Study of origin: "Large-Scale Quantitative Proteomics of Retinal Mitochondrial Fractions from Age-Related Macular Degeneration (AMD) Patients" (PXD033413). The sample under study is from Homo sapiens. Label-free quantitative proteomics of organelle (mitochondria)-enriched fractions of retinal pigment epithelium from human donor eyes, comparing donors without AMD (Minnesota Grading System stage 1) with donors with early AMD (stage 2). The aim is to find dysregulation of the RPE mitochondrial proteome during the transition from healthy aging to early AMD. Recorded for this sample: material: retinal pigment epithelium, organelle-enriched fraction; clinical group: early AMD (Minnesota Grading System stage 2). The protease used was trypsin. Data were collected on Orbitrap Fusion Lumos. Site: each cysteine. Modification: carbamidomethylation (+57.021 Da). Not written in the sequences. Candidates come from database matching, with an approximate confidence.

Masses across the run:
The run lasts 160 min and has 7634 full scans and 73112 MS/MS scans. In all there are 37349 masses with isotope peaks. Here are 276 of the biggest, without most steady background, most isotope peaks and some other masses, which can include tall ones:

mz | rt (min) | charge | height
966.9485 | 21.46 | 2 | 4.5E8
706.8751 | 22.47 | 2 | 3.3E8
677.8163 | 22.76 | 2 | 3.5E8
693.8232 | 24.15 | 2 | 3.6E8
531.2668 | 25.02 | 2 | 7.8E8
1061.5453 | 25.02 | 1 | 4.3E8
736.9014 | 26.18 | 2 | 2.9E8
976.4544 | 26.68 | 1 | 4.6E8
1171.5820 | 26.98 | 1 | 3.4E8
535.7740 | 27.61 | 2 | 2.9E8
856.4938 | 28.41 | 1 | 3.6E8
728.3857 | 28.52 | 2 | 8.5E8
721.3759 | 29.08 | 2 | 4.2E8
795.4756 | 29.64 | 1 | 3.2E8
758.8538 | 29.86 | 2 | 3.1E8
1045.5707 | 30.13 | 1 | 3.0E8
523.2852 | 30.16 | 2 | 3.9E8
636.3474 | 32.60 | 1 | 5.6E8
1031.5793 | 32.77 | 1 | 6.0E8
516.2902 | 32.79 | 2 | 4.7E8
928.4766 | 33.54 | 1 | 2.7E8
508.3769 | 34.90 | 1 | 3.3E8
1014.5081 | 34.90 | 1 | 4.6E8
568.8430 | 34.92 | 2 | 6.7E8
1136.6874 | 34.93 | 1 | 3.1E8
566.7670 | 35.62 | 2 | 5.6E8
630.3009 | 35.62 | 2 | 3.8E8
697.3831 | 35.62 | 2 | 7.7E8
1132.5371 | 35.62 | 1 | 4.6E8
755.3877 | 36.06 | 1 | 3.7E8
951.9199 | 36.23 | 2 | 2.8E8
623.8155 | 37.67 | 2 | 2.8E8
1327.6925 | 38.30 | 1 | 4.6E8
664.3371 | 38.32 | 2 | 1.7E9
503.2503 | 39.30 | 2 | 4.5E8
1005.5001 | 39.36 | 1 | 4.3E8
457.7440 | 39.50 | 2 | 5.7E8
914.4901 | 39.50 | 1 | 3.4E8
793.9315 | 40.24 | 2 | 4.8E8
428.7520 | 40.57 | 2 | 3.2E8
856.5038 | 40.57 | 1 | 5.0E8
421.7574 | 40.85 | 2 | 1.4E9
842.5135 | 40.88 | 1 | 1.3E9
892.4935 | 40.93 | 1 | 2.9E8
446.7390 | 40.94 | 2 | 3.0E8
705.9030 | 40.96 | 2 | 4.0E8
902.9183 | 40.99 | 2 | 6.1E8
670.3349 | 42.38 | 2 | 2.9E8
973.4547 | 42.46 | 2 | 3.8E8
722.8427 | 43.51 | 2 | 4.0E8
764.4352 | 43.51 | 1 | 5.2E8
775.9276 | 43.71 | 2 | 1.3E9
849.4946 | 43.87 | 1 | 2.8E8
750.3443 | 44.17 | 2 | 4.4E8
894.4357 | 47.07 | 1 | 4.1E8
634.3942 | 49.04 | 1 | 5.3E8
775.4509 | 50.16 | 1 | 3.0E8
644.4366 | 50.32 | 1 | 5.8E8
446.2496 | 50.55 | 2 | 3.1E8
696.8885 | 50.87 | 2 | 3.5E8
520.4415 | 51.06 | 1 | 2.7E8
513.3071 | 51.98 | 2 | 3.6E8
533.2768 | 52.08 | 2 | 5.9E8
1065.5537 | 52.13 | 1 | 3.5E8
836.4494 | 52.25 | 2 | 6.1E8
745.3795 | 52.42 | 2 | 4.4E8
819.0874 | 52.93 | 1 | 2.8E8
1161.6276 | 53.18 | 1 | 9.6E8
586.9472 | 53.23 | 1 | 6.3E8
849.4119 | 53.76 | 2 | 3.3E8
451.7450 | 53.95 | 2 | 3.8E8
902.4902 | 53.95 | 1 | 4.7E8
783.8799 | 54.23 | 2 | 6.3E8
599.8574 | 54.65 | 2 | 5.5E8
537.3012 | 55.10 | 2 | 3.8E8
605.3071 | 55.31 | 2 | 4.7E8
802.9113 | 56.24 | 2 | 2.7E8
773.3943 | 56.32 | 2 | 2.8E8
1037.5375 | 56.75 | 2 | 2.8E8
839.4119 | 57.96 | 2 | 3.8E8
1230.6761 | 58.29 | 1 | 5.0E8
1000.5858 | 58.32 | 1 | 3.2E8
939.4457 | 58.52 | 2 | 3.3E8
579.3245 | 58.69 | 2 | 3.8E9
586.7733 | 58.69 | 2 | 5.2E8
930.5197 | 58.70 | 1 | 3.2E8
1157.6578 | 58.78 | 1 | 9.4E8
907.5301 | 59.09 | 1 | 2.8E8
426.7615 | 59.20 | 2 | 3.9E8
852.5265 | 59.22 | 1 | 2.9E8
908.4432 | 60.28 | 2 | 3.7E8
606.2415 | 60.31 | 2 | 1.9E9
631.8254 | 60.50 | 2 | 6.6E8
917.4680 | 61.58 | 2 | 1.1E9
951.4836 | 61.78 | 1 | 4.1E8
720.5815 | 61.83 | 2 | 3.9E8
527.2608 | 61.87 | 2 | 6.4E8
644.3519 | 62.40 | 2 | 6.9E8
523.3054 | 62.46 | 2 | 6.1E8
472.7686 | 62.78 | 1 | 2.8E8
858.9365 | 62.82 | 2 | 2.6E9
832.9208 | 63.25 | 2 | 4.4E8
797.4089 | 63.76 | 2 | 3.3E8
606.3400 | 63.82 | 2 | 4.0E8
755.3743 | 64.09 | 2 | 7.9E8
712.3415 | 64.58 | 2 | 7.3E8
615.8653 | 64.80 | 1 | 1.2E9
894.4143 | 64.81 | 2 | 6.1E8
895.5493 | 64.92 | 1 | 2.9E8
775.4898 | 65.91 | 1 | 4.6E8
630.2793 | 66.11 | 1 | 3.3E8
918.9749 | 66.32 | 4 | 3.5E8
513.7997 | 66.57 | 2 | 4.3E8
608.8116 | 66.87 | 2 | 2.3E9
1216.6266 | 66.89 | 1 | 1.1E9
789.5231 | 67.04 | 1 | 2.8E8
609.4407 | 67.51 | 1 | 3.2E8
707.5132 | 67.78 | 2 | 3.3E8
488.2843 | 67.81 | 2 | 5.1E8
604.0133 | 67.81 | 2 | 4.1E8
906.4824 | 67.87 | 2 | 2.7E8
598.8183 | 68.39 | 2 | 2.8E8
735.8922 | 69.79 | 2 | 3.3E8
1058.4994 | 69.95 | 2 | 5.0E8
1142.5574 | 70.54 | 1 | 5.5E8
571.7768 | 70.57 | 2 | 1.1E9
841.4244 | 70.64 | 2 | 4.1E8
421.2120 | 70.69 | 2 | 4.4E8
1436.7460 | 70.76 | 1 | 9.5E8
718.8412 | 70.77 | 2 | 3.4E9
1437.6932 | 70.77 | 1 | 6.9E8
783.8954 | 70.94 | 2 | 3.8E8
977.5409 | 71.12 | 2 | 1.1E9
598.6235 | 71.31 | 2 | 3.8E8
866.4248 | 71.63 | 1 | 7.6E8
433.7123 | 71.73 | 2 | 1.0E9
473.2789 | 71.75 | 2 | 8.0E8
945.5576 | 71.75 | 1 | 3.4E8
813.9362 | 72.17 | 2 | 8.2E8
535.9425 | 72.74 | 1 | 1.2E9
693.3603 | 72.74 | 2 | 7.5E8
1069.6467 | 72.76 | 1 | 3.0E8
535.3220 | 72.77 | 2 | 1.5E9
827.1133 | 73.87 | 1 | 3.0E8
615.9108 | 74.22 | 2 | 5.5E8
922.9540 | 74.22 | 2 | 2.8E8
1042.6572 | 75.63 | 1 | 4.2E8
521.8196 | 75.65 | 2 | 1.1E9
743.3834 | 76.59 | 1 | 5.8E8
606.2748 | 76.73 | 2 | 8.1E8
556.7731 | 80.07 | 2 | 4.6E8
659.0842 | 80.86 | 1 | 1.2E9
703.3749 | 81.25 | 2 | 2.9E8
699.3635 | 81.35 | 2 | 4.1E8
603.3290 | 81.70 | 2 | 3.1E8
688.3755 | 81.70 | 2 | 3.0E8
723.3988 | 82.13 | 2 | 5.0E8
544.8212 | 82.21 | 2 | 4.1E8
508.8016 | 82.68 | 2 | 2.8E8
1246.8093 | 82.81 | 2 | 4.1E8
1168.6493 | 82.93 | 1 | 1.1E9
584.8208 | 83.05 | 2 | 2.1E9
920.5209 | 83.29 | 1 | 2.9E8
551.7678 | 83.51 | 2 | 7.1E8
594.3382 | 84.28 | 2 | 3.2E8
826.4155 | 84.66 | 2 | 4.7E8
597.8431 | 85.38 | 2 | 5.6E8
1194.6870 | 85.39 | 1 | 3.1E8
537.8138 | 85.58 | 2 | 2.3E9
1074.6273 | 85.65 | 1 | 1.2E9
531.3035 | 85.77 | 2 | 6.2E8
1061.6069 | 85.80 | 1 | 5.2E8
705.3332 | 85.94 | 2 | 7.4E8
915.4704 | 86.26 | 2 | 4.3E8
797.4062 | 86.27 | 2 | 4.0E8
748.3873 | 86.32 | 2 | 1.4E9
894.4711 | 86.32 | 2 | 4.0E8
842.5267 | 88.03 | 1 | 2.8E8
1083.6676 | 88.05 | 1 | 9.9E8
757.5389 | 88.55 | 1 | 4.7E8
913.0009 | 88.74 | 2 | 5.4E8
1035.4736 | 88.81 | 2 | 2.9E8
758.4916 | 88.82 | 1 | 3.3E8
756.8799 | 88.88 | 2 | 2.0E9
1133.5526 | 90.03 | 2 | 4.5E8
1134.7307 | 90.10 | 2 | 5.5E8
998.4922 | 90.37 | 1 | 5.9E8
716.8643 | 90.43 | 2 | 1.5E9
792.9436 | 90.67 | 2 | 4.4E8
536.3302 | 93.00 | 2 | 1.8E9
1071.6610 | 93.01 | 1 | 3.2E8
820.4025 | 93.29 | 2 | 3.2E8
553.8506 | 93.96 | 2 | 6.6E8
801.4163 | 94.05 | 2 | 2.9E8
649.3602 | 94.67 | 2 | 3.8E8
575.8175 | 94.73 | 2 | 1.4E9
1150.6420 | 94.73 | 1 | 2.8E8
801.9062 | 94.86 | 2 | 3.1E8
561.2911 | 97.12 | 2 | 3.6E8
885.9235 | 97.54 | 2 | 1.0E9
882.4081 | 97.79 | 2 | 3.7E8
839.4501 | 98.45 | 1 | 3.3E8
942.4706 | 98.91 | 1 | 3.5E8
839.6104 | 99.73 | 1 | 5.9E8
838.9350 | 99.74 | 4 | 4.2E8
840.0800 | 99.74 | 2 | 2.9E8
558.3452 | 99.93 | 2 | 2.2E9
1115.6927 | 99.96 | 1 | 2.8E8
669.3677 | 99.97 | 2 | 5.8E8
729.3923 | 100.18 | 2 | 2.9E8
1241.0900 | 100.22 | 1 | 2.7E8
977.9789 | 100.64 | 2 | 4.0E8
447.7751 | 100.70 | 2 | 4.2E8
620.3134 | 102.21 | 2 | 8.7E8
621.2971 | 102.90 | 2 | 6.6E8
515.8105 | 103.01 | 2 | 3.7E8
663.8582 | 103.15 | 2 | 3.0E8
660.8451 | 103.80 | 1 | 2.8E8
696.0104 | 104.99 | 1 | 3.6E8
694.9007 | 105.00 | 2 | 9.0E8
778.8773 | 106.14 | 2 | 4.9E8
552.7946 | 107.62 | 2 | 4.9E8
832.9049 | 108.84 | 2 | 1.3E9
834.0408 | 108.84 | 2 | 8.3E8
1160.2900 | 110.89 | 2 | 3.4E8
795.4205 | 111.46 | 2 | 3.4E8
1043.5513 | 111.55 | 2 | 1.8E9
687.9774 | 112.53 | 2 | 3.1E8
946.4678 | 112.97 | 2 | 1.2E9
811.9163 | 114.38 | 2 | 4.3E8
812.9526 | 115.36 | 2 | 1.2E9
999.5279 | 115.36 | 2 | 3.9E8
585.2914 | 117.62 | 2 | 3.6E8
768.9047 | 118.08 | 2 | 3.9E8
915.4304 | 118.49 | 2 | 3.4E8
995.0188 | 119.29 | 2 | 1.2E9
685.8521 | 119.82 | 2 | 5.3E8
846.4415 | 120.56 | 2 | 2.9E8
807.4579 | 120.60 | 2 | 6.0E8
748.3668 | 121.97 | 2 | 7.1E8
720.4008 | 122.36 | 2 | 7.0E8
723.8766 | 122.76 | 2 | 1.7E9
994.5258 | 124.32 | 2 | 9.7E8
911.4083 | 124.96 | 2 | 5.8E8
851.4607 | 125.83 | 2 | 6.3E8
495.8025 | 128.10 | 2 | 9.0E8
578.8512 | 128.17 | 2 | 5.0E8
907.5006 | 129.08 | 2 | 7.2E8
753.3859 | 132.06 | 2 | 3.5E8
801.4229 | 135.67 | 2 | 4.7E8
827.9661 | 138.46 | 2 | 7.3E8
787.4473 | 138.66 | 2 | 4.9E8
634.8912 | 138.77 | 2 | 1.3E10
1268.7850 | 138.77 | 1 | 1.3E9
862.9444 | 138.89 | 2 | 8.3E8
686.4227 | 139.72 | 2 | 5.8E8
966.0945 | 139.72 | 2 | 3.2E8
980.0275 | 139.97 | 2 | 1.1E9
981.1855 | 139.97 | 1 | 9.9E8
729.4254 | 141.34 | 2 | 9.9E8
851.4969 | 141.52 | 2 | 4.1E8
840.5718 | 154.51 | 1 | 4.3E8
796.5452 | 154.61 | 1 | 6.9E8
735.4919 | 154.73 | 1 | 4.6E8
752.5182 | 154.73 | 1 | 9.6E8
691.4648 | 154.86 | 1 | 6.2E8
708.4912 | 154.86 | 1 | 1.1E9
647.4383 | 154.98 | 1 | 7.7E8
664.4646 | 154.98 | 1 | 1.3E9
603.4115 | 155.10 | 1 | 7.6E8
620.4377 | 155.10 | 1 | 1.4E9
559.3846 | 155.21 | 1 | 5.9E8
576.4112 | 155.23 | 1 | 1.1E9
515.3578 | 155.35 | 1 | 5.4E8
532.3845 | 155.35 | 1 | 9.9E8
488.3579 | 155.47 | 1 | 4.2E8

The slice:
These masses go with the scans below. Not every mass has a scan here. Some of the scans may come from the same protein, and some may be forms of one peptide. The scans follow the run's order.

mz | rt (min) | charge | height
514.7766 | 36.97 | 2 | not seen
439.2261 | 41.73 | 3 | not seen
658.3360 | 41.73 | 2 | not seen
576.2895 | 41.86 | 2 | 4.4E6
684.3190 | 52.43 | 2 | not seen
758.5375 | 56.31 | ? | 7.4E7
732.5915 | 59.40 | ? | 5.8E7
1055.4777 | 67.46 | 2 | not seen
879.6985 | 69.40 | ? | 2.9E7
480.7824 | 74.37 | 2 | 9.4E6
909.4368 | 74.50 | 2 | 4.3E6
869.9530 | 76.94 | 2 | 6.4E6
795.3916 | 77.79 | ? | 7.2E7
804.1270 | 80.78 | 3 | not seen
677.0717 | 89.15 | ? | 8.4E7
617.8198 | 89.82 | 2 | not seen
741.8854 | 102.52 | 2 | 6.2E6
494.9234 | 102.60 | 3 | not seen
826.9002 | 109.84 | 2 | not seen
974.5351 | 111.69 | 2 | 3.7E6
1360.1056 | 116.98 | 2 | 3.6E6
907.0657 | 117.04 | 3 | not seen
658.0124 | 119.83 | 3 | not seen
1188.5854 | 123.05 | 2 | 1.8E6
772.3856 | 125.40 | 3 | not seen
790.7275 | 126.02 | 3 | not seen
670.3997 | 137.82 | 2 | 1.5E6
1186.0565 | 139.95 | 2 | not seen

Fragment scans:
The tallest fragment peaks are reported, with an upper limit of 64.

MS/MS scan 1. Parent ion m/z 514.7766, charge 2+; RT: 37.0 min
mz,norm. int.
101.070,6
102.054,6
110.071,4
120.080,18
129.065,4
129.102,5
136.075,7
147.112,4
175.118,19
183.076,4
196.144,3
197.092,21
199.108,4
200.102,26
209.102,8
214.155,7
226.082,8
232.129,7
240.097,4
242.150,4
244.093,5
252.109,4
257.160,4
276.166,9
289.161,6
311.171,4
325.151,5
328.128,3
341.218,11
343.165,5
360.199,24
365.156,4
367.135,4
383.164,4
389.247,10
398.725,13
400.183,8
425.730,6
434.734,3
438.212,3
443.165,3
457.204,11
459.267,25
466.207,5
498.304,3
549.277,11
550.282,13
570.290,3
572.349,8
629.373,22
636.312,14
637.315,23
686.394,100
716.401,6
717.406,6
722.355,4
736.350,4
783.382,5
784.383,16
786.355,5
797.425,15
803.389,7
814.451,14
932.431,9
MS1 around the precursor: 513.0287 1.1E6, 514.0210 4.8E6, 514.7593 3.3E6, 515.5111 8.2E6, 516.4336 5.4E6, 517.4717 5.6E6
Fragment annotation: y1 +R (175.118); y2 +N (289.161); y3 +A (360.199); y4 +V (459.267); y5 +L (572.349); y6 +G (629.373); y7 +G (686.394); y8 +Q (814.451); b3 +[Acetyl]-TAQ (343.165); b4 +G (400.183); b5 +G (457.204); b6 +L (570.290); y8-NH3 (797.425); y9-NH3 2+ (434.734); b2-H2O (197.092); b3-H2O (325.151); internal-AQ (200.102); internal-GLVA (341.218); Imm-Q (101.070)
Possible identities:
1. [Acetyl]-TAQGGLVANR: 99%

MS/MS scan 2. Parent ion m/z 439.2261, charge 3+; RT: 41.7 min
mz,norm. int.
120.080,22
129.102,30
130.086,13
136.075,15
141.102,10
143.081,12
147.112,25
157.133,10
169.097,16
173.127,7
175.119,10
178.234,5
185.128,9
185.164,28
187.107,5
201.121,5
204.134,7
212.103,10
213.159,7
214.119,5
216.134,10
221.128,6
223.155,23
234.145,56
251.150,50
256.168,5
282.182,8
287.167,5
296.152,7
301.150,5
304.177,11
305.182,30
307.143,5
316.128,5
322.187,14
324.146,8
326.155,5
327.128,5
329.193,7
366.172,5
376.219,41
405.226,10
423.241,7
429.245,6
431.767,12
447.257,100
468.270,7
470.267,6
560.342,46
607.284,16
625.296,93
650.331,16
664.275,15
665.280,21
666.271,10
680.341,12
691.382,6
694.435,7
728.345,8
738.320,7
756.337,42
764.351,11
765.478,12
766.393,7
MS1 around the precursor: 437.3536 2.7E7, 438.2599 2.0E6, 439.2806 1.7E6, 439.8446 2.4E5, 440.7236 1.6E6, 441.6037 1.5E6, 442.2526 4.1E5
Fragment annotation: y1 +K (147.112); y2 +S (234.145); y3 +A (305.182); y4 +A (376.219); y5 +A (447.257); y6 +L (560.342); y7 +M (691.382); b2 +HL (251.150); b3 +A (322.187); b6 +TSD (625.296); b7 +M (756.337); y1-H2O (129.102); y1-NH3 (130.086); y2-H2O (216.134); y5-H2O (429.245); b3-H2O (304.177); b4-H2O (405.226); b6-H2O (607.284); b7-H2O (738.320); a2 (223.155); a7 (728.345); internal-AA (143.081); internal-LA-CO (157.133); internal-LA (185.128); internal-AAA (214.119); internal-AAAS (301.150)
Possible identities:
1. HLATSDMLAAASK: 99%

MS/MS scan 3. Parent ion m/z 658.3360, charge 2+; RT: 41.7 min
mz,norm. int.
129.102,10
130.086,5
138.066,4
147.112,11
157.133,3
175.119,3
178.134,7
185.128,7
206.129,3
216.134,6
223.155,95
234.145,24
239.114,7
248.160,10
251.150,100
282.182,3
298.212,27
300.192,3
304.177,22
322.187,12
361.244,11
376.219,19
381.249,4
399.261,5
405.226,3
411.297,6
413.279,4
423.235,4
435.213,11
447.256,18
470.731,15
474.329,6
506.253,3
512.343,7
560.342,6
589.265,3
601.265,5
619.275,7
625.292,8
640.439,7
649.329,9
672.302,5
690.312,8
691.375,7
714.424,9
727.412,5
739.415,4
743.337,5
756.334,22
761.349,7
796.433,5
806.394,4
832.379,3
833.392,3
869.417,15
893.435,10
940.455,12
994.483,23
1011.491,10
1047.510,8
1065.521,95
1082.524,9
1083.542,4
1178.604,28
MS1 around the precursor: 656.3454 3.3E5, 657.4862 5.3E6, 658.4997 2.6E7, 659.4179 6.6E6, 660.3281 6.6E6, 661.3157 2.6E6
The same neutral mass as scan 2, in a different charge state and at about the same time. The peaks in common include scan 2's b6, b7, y1, y2, y4, y5, y6 and y7.
Fragment annotation: y1 +K (147.112); y2 +S (234.145); y4 +AA (376.219); y5 +A (447.256); y6 +L (560.342); y7 +M (691.375); y9 +SD (893.435); y10 +T (994.483); y11 +A (1065.521); y12 +L (1178.604); b2 +HL (251.150); b3 +A (322.187); b4 +T (423.235); b6 +SD (625.292); b7 +M (756.334); b8 +L (869.417); b8 2+ (435.213); b9 +A (940.455); b9 2+ (470.731); b10 +A (1011.491); b10 2+ (506.253); b11 +A (1082.524); y1-H2O (129.102); y1-NH3 (130.086); y2-H2O (216.134); y11-H2O (1047.510); b3-H2O (304.177); b4-H2O (405.226); a2 (223.155); p-H2O 2+ (649.329); internal-LA-CO (157.133); internal-LA (185.128)
Possible identities:
1. HLATSDMLAAASK: 99%

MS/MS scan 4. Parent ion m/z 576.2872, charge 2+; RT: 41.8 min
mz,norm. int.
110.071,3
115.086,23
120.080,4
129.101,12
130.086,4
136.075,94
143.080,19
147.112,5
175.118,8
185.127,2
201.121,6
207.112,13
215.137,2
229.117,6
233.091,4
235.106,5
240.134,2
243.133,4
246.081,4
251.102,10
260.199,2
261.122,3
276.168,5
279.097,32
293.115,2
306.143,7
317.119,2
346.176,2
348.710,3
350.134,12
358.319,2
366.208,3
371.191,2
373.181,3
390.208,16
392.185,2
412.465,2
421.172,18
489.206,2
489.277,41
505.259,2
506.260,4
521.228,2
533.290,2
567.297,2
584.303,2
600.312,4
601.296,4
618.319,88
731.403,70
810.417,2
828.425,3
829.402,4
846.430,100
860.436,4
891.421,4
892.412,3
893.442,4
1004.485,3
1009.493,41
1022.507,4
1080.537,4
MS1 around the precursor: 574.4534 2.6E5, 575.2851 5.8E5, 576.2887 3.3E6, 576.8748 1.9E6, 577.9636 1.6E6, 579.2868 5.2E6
Fragment annotation: y1 +R (175.118); y2 +T (276.168); y3 +N (390.208); y4 +V (489.277); y5 +E (618.319); y6 +I (731.403); y6 2+ (366.208); y7 +D (846.430); y8 +Y (1009.493); y8 2+ (505.259); y9 +A (1080.537); b2 +AA (143.080); b3 +Y (306.143); b4 +D (421.172); y3-NH3 (373.181); y5-H2O (600.312); y5-NH3 (601.296); y7-H2O (828.425); y7-NH3 (829.402); a2 (115.086); internal-DI-CO (201.121); internal-AY-CO (207.112); internal-IE-CO (215.137); internal-DI (229.117); internal-AY (235.106); internal-IE (243.133); internal-YD-CO (251.102); internal-YD (279.097); internal-AYD (350.134); Imm-Y (136.075)
Possible identities:
1. AAYDIEVNTR: 99%

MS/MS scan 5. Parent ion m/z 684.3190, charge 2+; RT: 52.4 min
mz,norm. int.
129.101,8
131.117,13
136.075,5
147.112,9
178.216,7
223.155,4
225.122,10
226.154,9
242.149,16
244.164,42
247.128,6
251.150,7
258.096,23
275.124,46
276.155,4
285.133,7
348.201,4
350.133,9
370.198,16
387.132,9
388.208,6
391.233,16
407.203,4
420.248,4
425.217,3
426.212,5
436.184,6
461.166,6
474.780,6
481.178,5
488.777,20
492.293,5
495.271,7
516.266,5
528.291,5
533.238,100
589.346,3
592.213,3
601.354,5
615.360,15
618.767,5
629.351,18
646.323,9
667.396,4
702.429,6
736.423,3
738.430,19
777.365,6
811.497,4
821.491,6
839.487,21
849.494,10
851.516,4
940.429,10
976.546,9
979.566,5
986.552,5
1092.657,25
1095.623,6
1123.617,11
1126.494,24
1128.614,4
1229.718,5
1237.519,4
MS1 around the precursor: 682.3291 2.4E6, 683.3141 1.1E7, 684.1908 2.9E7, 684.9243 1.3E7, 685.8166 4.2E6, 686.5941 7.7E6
Fragment annotation: y7 (940.429); y8 +W (1126.494); b2 +QL (242.149); b2-NH3 (225.122)
Possible identities:
1. QLWVAFQCCR: 60%
Probable second peptide in the scan: HHLQIPIHFPK (2+), giving y1 (147.112); y2 (244.164); b2 (275.124); b3 (388.208); y3 (391.233); b4 (516.266); y4 (528.291); b5 (629.351); y6 (738.430); b7 (839.487); y7 (851.516); b8 (976.546); y8 (979.566); y9 (1092.657); b9 (1123.617); y10 (1229.718)

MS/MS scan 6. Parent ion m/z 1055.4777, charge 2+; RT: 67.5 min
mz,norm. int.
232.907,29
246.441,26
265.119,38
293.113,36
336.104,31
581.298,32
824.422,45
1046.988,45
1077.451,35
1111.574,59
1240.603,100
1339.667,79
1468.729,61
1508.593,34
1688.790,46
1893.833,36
Fragment annotation: y5 (581.298); y7 +KD (824.422); y10 +SSL (1111.574); y11 +E (1240.603); y12 +V (1339.667); y13 +E (1468.729); y15 +GY (1688.790); b2 +EY (293.113); a2 (265.119)
Possible identities:
1. EYEGYEVESSLKDASFEK: 90%

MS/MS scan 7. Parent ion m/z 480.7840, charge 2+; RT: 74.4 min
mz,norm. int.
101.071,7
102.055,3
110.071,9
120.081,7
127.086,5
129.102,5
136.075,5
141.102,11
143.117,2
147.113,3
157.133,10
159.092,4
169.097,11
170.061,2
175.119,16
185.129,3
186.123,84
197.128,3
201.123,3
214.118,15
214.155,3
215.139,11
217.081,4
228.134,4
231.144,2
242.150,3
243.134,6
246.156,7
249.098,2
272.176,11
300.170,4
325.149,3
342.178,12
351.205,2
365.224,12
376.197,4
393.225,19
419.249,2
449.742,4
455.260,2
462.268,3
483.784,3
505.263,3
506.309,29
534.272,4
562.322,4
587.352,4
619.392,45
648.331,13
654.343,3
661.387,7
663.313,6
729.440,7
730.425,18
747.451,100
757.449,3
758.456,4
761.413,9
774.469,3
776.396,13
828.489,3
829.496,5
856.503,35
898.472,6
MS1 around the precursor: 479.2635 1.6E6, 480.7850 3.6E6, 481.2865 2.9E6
Fragment annotation: y1 +R (175.119); y2 +A (246.156); y3 +F (393.225); y4 +L (506.309); y5 +L (619.392); y6 +Q (747.451); b2 +NV (214.118); b3 +Q (342.178); b4 +L (455.260); y3-NH3 (376.197); y6-NH3 (730.425); y7-NH3 (829.496); b3-NH3 (325.149); a2 (186.123); internal-QL-CO (214.155); internal-VQ (228.134); internal-QL (242.150); Imm-Q (101.071); Imm-F (120.081)
Possible identities:
1. NVQLLFAR: 99%

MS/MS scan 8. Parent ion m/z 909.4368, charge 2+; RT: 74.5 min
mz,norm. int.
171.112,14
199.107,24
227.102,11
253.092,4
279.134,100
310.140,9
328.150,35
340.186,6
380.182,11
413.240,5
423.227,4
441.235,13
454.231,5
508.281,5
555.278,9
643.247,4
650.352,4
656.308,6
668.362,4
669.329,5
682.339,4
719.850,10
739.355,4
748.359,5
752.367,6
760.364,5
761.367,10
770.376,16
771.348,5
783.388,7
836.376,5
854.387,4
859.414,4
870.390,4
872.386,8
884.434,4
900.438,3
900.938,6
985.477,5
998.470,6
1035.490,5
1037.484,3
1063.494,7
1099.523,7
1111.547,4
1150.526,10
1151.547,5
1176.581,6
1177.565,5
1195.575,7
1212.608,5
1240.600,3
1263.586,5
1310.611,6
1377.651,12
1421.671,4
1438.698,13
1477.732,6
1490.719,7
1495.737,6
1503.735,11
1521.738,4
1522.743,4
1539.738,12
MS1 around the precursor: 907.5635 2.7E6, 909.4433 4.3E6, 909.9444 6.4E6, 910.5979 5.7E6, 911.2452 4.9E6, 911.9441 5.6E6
Fragment annotation: -
Possible identities: unknown

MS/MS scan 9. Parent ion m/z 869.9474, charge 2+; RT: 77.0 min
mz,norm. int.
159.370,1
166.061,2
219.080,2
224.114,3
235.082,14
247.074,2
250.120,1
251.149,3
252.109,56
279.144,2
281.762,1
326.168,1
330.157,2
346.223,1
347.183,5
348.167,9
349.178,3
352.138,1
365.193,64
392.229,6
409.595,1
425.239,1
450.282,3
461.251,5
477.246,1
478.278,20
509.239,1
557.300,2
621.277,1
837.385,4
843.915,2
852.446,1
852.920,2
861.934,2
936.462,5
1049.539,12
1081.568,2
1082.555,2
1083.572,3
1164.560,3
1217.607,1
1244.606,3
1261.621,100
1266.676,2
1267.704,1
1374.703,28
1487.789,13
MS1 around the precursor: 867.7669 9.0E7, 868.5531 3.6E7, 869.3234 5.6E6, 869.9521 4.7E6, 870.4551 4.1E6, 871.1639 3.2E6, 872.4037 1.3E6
Fragment annotation: y4 (477.246); y7 +TCV (837.385); y8 +V (936.462); y9 +I (1049.539); y10 +D (1164.560); y11 +P (1261.621); y12 +L (1374.703); y13 +L (1487.789); b2 +NH (252.109); b3 +L (365.193); b4 +L (478.278); b2-NH3 (235.082); b3-H2O (347.183); b3-NH3 (348.167); b4-NH3 (461.251); a2 (224.114); a4 (450.282); internal-HL (251.149); internal-LPD (326.168); internal-PDIV (425.239)
Possible identities:
1. NHLLPDIVTCVQSSR: 99%

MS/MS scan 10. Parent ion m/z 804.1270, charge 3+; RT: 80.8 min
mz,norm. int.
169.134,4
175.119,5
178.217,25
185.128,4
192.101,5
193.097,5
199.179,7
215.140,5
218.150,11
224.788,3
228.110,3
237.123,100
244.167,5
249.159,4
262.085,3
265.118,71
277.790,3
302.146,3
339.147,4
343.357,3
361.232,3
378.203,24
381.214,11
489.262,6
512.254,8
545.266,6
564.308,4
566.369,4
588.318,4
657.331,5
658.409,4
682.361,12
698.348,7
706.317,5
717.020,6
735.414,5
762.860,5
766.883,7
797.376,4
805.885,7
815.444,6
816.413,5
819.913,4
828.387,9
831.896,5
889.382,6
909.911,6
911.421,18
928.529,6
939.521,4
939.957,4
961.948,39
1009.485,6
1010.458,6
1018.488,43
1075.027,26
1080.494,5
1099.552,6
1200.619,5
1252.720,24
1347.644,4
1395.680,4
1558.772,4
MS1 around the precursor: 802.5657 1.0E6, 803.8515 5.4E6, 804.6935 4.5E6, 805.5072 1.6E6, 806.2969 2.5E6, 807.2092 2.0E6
Fragment annotation: -
Possible identities: unassigned

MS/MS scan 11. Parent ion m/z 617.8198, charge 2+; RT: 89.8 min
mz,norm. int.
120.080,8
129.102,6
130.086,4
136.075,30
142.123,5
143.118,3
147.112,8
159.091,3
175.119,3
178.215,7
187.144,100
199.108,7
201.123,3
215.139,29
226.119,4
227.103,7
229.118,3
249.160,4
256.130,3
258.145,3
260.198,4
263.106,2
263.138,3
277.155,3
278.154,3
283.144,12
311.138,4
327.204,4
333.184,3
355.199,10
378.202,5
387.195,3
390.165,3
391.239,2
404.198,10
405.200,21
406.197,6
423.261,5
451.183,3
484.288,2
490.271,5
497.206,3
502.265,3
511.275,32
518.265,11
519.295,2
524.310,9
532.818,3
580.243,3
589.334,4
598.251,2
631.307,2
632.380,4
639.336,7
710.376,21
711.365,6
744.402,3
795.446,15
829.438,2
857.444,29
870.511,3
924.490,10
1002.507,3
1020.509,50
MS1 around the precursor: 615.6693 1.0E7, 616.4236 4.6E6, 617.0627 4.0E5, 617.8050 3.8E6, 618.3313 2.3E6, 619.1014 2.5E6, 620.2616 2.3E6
Fragment annotation: y1 +K (147.112); y2 +L (260.198); y3 +Y (423.261); y4 +T (524.310); y5 +D (639.336); y6 +A (710.376); y7 +F (857.444); y8 +Y (1020.509); b2 +TL (215.139); b3 +Y (378.202); y1-H2O (129.102); y1-NH3 (130.086); y8-H2O (1002.507); a2 (187.144); internal-LY-CO (249.160); internal-LY (277.155); internal-YF-CO (283.144); internal-YF (311.138); internal-ADTY (451.183); internal-YFAD (497.206); Imm-F (120.080); Imm-Y (136.075)
Possible identities:
1. TLYFADTYLK: 99%

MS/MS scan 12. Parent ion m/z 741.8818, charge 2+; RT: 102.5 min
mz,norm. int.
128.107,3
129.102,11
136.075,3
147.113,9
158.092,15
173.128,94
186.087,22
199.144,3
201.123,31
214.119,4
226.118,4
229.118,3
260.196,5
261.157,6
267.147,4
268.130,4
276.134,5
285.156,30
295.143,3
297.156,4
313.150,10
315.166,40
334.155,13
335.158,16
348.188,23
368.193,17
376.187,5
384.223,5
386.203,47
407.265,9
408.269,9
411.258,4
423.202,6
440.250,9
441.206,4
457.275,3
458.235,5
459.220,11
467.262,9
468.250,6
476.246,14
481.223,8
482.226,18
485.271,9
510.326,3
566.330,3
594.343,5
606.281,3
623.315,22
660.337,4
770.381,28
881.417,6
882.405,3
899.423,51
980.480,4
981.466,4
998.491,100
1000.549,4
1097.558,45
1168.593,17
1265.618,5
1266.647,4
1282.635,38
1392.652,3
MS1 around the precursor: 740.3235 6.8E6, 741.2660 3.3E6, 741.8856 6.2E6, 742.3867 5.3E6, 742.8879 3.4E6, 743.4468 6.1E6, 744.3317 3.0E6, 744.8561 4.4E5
Fragment annotation: y1 +K (147.113); y2 +N (261.157); y3 +S (348.188); y4 +Q (476.246); y5 +F (623.315); y6 +F (770.381); y7 +E (899.423); y8 +V (998.491); y9 +V (1097.558); y10 +A (1168.593); y11 +N (1282.635); b2 +TV (201.123); b3 +N (315.166); b4 +A (386.203); b5 +V (485.271); y1-H2O (129.102); y4-H2O (458.235); y4-NH3 (459.220); y5-NH3 (606.281); y7-H2O (881.417); y7-NH3 (882.405); y7-H2O 2+ (441.206); y8-H2O (980.480); y8-NH3 (981.466); y11-NH3 (1265.618); b3-H2O (297.156); b4-H2O (368.193); b5-H2O (467.262); b5-NH3 (468.250); b6-H2O (566.330); a2 (173.128); a5 (457.275); internal-NA-CO (158.092); internal-NA (186.087); internal-VV (199.144); internal-VN (214.119); internal-VE (229.118); internal-FF-CO (267.147); internal-FQ (276.134); internal-VNA (285.156); internal-FF (295.143); internal-VEF (376.187); internal-VNAV (384.223); internal-FFQ (423.202)
Possible identities:
1. TVNAVVEFFQSNK: 99%

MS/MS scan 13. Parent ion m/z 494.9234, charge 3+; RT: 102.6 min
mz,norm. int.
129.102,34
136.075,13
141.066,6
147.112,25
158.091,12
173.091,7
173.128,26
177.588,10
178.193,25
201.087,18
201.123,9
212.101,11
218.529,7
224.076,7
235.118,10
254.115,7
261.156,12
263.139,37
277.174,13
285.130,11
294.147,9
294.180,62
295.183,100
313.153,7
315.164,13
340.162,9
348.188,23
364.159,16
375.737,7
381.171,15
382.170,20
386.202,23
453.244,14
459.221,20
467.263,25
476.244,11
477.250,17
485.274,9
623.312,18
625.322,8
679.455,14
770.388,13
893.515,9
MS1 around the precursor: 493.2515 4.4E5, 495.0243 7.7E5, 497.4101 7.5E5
The same neutral mass as scan 12, at another charge and at about the same time. Recurring here: scan 12's b4, b5, y1, y2, y3, y4, y5 and y6.
Fragment annotation: y1 +K (147.112); y2 +N (261.156); y3 +S (348.188); y4 +Q (476.244); y5 +F (623.312); y6 +F (770.388); b2 +TV (201.123); b3 +N (315.164); b4 +A (386.202); b5 +V (485.274); y1-H2O (129.102); y4-NH3 (459.221); b5-H2O (467.263); a2 (173.128)
Possible identities:
1. TVNAVVEFFQSNK: 99%

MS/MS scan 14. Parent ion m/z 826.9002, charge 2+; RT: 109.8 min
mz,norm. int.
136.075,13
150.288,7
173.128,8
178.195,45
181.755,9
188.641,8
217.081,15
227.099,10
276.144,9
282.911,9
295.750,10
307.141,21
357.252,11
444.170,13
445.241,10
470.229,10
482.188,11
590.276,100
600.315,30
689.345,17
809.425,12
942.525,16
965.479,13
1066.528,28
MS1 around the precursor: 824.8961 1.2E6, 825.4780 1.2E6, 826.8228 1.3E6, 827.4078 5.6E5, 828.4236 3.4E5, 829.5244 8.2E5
Fragment annotation: y2 +CK (307.141); y4 +PW (590.276); y5 +V (689.345); y7 +YL (965.479); y8 +T (1066.528); internal-ES (217.081); internal-PWC (444.170); Imm-Y (136.075)
Possible identities:
1. QESEITYLVPWCK: 90%

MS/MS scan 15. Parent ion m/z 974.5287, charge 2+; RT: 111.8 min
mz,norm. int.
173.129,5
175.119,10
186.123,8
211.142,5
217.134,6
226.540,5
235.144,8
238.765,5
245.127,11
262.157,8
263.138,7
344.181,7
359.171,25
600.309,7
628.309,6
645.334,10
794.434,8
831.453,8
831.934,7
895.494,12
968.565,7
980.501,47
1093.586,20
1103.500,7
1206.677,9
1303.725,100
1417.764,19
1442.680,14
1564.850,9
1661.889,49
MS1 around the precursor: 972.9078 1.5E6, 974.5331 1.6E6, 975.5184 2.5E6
Fragment annotation: y1 +R (175.119); y6 (794.434); y8 +GE (980.501); y9 +L (1093.586); y10 +L (1206.677); y11 +P (1303.725); y12 +N (1417.764); y13 +F (1564.850); y14 +P (1661.889); y14 2+ (831.453); y15 2+ +K (895.494); b6 (645.334); b9 +PLL (968.565); b6-NH3 (628.309); internal-GK (186.123); internal-PL (211.142); internal-PF-CO (217.134); internal-PF (245.127); internal-PFN (359.171)
Possible identities:
1. TGKPFNPLLGETYELIR: 99%

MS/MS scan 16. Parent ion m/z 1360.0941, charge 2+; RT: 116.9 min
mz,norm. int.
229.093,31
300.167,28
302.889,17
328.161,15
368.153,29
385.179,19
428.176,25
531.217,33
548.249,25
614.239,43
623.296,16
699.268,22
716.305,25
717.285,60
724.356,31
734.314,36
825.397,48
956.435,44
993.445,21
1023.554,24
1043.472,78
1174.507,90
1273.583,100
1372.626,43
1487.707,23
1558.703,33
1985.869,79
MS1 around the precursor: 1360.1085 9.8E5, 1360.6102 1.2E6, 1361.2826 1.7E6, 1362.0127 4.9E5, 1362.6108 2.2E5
Fragment annotation: y5 (623.296); y6 +T (724.356); y7 +T (825.397); y8 +M (956.435); y9 +S (1043.472); y10 +M (1174.507); y11 +V (1273.583); y12 +V (1372.626); y14 +AD (1558.703); y18 (1985.869); y18 2+ (993.445); b3 +GGN (229.093); b4 +V (328.161); b5 +G (385.179); b6 +Y (548.249); b8 +GE (734.314); b5-NH3 (368.153); b6-NH3 (531.217); b8-H2O (716.305); b8-NH3 (717.285); a4 (300.167); internal-PSDQ (428.176); internal-PSDQAD (614.239)
Possible identities:
1. GGNVGYGEPSDQADVVMSMTTDDFVK: 99%

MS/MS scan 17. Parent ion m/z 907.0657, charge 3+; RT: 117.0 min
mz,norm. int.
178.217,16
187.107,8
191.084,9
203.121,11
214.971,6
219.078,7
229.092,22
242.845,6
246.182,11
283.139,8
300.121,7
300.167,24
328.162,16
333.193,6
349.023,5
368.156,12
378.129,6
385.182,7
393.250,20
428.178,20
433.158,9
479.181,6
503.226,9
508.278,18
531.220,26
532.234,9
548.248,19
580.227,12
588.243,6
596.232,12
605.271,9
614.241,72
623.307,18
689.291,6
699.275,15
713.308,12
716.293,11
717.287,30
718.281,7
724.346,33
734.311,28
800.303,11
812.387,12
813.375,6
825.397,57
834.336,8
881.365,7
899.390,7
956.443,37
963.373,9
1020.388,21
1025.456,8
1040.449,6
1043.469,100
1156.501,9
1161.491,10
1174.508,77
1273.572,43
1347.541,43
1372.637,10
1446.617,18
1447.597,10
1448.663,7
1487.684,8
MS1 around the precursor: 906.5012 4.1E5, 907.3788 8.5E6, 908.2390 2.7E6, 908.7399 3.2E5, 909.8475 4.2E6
Same neutral mass as scan 16, in a different charge state and at about the same time. The peaks in common include scan 16's y5, y6, y7, y8, y9, y10, y11 and y12.
Fragment annotation: y2 +VK (246.182); y3 +F (393.250); y4 +D (508.278); y5 +D (623.307); y6 +T (724.346); y7 +T (825.397); y8 +M (956.443); y9 +S (1043.469); y10 +M (1174.508); y11 +V (1273.572); y12 +V (1372.637); y13 +D (1487.684); b3 +GGN (229.092); b4 +V (328.162); b5 +G (385.182); b6 +Y (548.248); b7 +G (605.271); b8 +E (734.311); b12 (1161.491); b14 +AD (1347.541); b15 +V (1446.617); y9-H2O (1025.456); y10-H2O (1156.501); b5-NH3 (368.156); b6-NH3 (531.220); b7-NH3 (588.243); b8-H2O (716.293); b8-NH3 (717.287); a4 (300.167); internal-MS-CO (191.084); internal-MS (219.078); internal-PSD (300.121); internal-DDF (378.129); internal-PSDQ (428.178); internal-TTDD (433.158); internal-TDDF (479.181); internal-PSDQAD (614.241)
Possible identities:
1. GGNVGYGEPSDQADVVMSMTTDDFVK: 99%

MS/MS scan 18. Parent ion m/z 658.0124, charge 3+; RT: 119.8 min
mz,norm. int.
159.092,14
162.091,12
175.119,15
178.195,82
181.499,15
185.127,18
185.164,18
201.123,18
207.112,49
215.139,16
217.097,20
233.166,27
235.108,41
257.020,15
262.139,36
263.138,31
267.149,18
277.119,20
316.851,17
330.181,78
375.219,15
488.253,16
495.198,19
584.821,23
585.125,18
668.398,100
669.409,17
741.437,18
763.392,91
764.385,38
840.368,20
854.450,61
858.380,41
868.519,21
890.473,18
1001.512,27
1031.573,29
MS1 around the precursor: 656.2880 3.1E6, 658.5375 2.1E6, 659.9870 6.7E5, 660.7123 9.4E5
Fragment annotation: y2 +DK (262.139); y3 +I (375.219); y6 +PPV (668.398); y8 +SL (868.519); y9 +Y (1031.573); y10 2+ +H (584.821); y13 2+ +PME (763.392); b2 +FS (235.108); b2-H2O (217.097); b3-H2O (330.181); a2 (207.112); internal-SL (201.123); internal-PMEH (495.198)
Possible identities:
1. FSLVPMEHYSLPPVIDK: 99%

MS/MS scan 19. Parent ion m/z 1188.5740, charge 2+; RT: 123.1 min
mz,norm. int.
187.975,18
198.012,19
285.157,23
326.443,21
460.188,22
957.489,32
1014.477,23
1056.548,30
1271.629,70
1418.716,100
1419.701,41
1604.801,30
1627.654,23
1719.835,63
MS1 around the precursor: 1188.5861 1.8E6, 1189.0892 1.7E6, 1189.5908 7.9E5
Fragment annotation: y8 (957.489); y9 +V (1056.548); y11 +SQ (1271.629); y12 +F (1418.716); y14 +SV (1604.801); y15 +D (1719.835); b3 +VNA (285.157); b14 (1419.701); b19-H2O 2+ (1014.477)
Possible identities:
1. VNAEGSVDSVFSQVCTHLDALK: 90%

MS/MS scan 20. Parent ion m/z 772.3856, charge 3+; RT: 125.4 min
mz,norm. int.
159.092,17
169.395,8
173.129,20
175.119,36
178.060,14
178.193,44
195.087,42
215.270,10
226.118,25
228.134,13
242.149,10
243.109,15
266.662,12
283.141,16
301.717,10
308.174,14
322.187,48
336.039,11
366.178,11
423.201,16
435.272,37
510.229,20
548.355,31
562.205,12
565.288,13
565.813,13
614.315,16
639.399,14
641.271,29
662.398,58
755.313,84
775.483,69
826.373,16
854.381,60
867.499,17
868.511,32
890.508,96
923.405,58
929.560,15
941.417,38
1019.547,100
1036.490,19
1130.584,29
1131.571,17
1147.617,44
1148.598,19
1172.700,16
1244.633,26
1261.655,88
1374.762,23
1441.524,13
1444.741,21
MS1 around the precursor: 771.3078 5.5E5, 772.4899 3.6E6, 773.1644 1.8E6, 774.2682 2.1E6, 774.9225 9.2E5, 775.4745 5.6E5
Fragment annotation: y1 +R (175.119); y2 +F (322.187); y3 +L (435.272); y4 +L (548.355); y5 +N (662.398); y6 +L (775.483); y7 +D (890.508); y8 +E (1019.547); y9 +Q (1147.617); y10 +N (1261.655); b2 +GH (195.087); b3 +L (308.174); b4 +D (423.201); b5 +S (510.229); b6 +M (641.271); b7 +N (755.313); b8 +V (854.381); b9 +S (941.417); y9-NH3 (1130.584); y10-NH3 (1244.633); y12-NH3 (1444.741); b9-H2O (923.405); b10-H2O (1036.490); internal-LN (228.134); internal-NQ (243.109); internal-HLD (366.178)
Possible identities:
1. GHLDSMNVSLNQEDLNLLFR: 99%

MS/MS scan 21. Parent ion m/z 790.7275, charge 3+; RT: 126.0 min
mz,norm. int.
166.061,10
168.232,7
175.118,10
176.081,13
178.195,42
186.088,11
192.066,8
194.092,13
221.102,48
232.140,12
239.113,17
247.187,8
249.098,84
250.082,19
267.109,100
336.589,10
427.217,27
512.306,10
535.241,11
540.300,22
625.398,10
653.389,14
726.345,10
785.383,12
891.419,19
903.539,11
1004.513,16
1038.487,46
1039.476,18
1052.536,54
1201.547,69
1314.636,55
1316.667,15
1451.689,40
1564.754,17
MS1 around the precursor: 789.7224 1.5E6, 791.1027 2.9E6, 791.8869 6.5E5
Fragment annotation: y1 +R (175.118); y2 +G (232.140); y5 +SSE (535.241); y8 +NEL (891.419); y9 +F (1038.487); y10 +Y (1201.547); y11 +L (1314.636); y12 +H (1451.689); y12 2+ (726.345); y13 +L (1564.754); y18 2+ (1052.536); b2 +EH (267.109); b2-H2O (249.098); a2 (239.113); internal-PSLE (427.217); internal-PSLEL (540.300); internal-PSLELL (653.389)
Possible identities:
1. EHPSLELLHLYFNELSSEGR: 99%

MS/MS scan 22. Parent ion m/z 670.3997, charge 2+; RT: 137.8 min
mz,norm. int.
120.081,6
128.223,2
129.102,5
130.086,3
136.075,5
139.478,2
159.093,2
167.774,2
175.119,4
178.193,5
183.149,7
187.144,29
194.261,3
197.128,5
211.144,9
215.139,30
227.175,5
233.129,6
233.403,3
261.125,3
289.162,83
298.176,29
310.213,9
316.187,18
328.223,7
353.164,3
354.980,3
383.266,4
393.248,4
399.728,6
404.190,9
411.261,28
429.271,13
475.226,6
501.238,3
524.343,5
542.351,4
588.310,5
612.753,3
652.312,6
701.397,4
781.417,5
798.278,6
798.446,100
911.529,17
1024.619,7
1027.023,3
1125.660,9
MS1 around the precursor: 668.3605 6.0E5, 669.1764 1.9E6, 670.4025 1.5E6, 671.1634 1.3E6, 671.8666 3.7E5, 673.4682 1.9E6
Fragment annotation: y8 (911.529); y9 +I (1024.619); y10 +T (1125.660); b2 +TL (215.139); b3 +T (316.187); b4 +I (429.271); y1-H2O (129.102); y1-NH3 (130.086); b2-H2O (197.128); b3-H2O (298.176); b4-H2O (411.261); a2 (187.144); internal-LTI-H2O (310.213); internal-LTI (328.223)
Possible identities:
1. TLTIHKASEVLK: 60%
2. TTLIHKASEVLK: 10%

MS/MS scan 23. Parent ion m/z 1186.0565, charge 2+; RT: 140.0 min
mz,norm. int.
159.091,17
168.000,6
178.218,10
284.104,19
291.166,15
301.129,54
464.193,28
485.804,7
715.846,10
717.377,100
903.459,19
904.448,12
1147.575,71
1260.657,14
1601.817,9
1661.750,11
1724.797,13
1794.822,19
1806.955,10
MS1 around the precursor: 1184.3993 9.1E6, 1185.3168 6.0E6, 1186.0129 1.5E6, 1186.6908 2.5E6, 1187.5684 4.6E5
Fragment annotation: y3 +SGK (291.166); y7 (717.377); y8 +W (903.459); y10 +PF (1147.575); y11 +L (1260.657); y16 (1794.822); b2 +WN (301.129); b3 +Y (464.193); b2-NH3 (284.104); Imm-W (159.091)
Possible identities:
1. WNYIASSECLPFWPESLSGK: 90%

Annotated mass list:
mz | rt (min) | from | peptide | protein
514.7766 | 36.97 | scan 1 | [Acetyl]-TAQGGLVANR | EMC4
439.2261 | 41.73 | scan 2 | HLATSDMLAAASK | ERMP1
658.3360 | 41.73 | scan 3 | HLATSDMLAAASK | ERMP1
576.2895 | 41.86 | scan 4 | AAYDIEVNTR | FLOT1
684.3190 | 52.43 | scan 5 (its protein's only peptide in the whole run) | QLWVAFQCCR (uncertain) | LAX1, if the peptide is right (rests on one peptide)
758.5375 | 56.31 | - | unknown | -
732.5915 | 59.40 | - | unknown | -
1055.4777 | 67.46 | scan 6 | EYEGYEVESSLKDASFEK | MIA2
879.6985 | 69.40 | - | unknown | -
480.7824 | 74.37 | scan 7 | NVQLLFAR | VPS13C
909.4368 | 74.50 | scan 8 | unknown | -
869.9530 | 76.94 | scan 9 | NHLLPDIVTCVQSSR | NTPCR
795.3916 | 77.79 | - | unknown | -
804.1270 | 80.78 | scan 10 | unknown | -
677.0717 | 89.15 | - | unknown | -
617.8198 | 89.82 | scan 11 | TLYFADTYLK | LLGL2
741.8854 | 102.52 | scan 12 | TVNAVVEFFQSNK | VPS13C
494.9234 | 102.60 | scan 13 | TVNAVVEFFQSNK | VPS13C
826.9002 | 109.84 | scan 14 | QESEITYLVPWCK | NIPSNAP3A
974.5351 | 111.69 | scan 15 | TGKPFNPLLGETYELIR | OSBPL2
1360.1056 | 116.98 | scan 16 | GGNVGYGEPSDQADVVMSMTTDDFVK | HSDL2
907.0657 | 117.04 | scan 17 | GGNVGYGEPSDQADVVMSMTTDDFVK | HSDL2
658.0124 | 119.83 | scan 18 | FSLVPMEHYSLPPVIDK | VPS13C
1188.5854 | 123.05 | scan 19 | VNAEGSVDSVFSQVCTHLDALK | AK1
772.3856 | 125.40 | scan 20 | GHLDSMNVSLNQEDLNLLFR | VPS13C
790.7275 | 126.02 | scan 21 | EHPSLELLHLYFNELSSEGR | NLRX1
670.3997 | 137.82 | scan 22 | TLTIHKASEVLK (uncertain) | -
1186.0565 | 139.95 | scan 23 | WNYIASSECLPFWPESLSGK | VPS13C

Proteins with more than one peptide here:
- Scans 7, 12, 13, 18, 20 and 23: 5 peptides of Intermembrane lipid transfer protein VPS13C (VPS13C, Q709C8). These scans cover residues 640-652, 755-762, 1346-1365, 1790-1806 and 2898-2917 of its 3753 residues.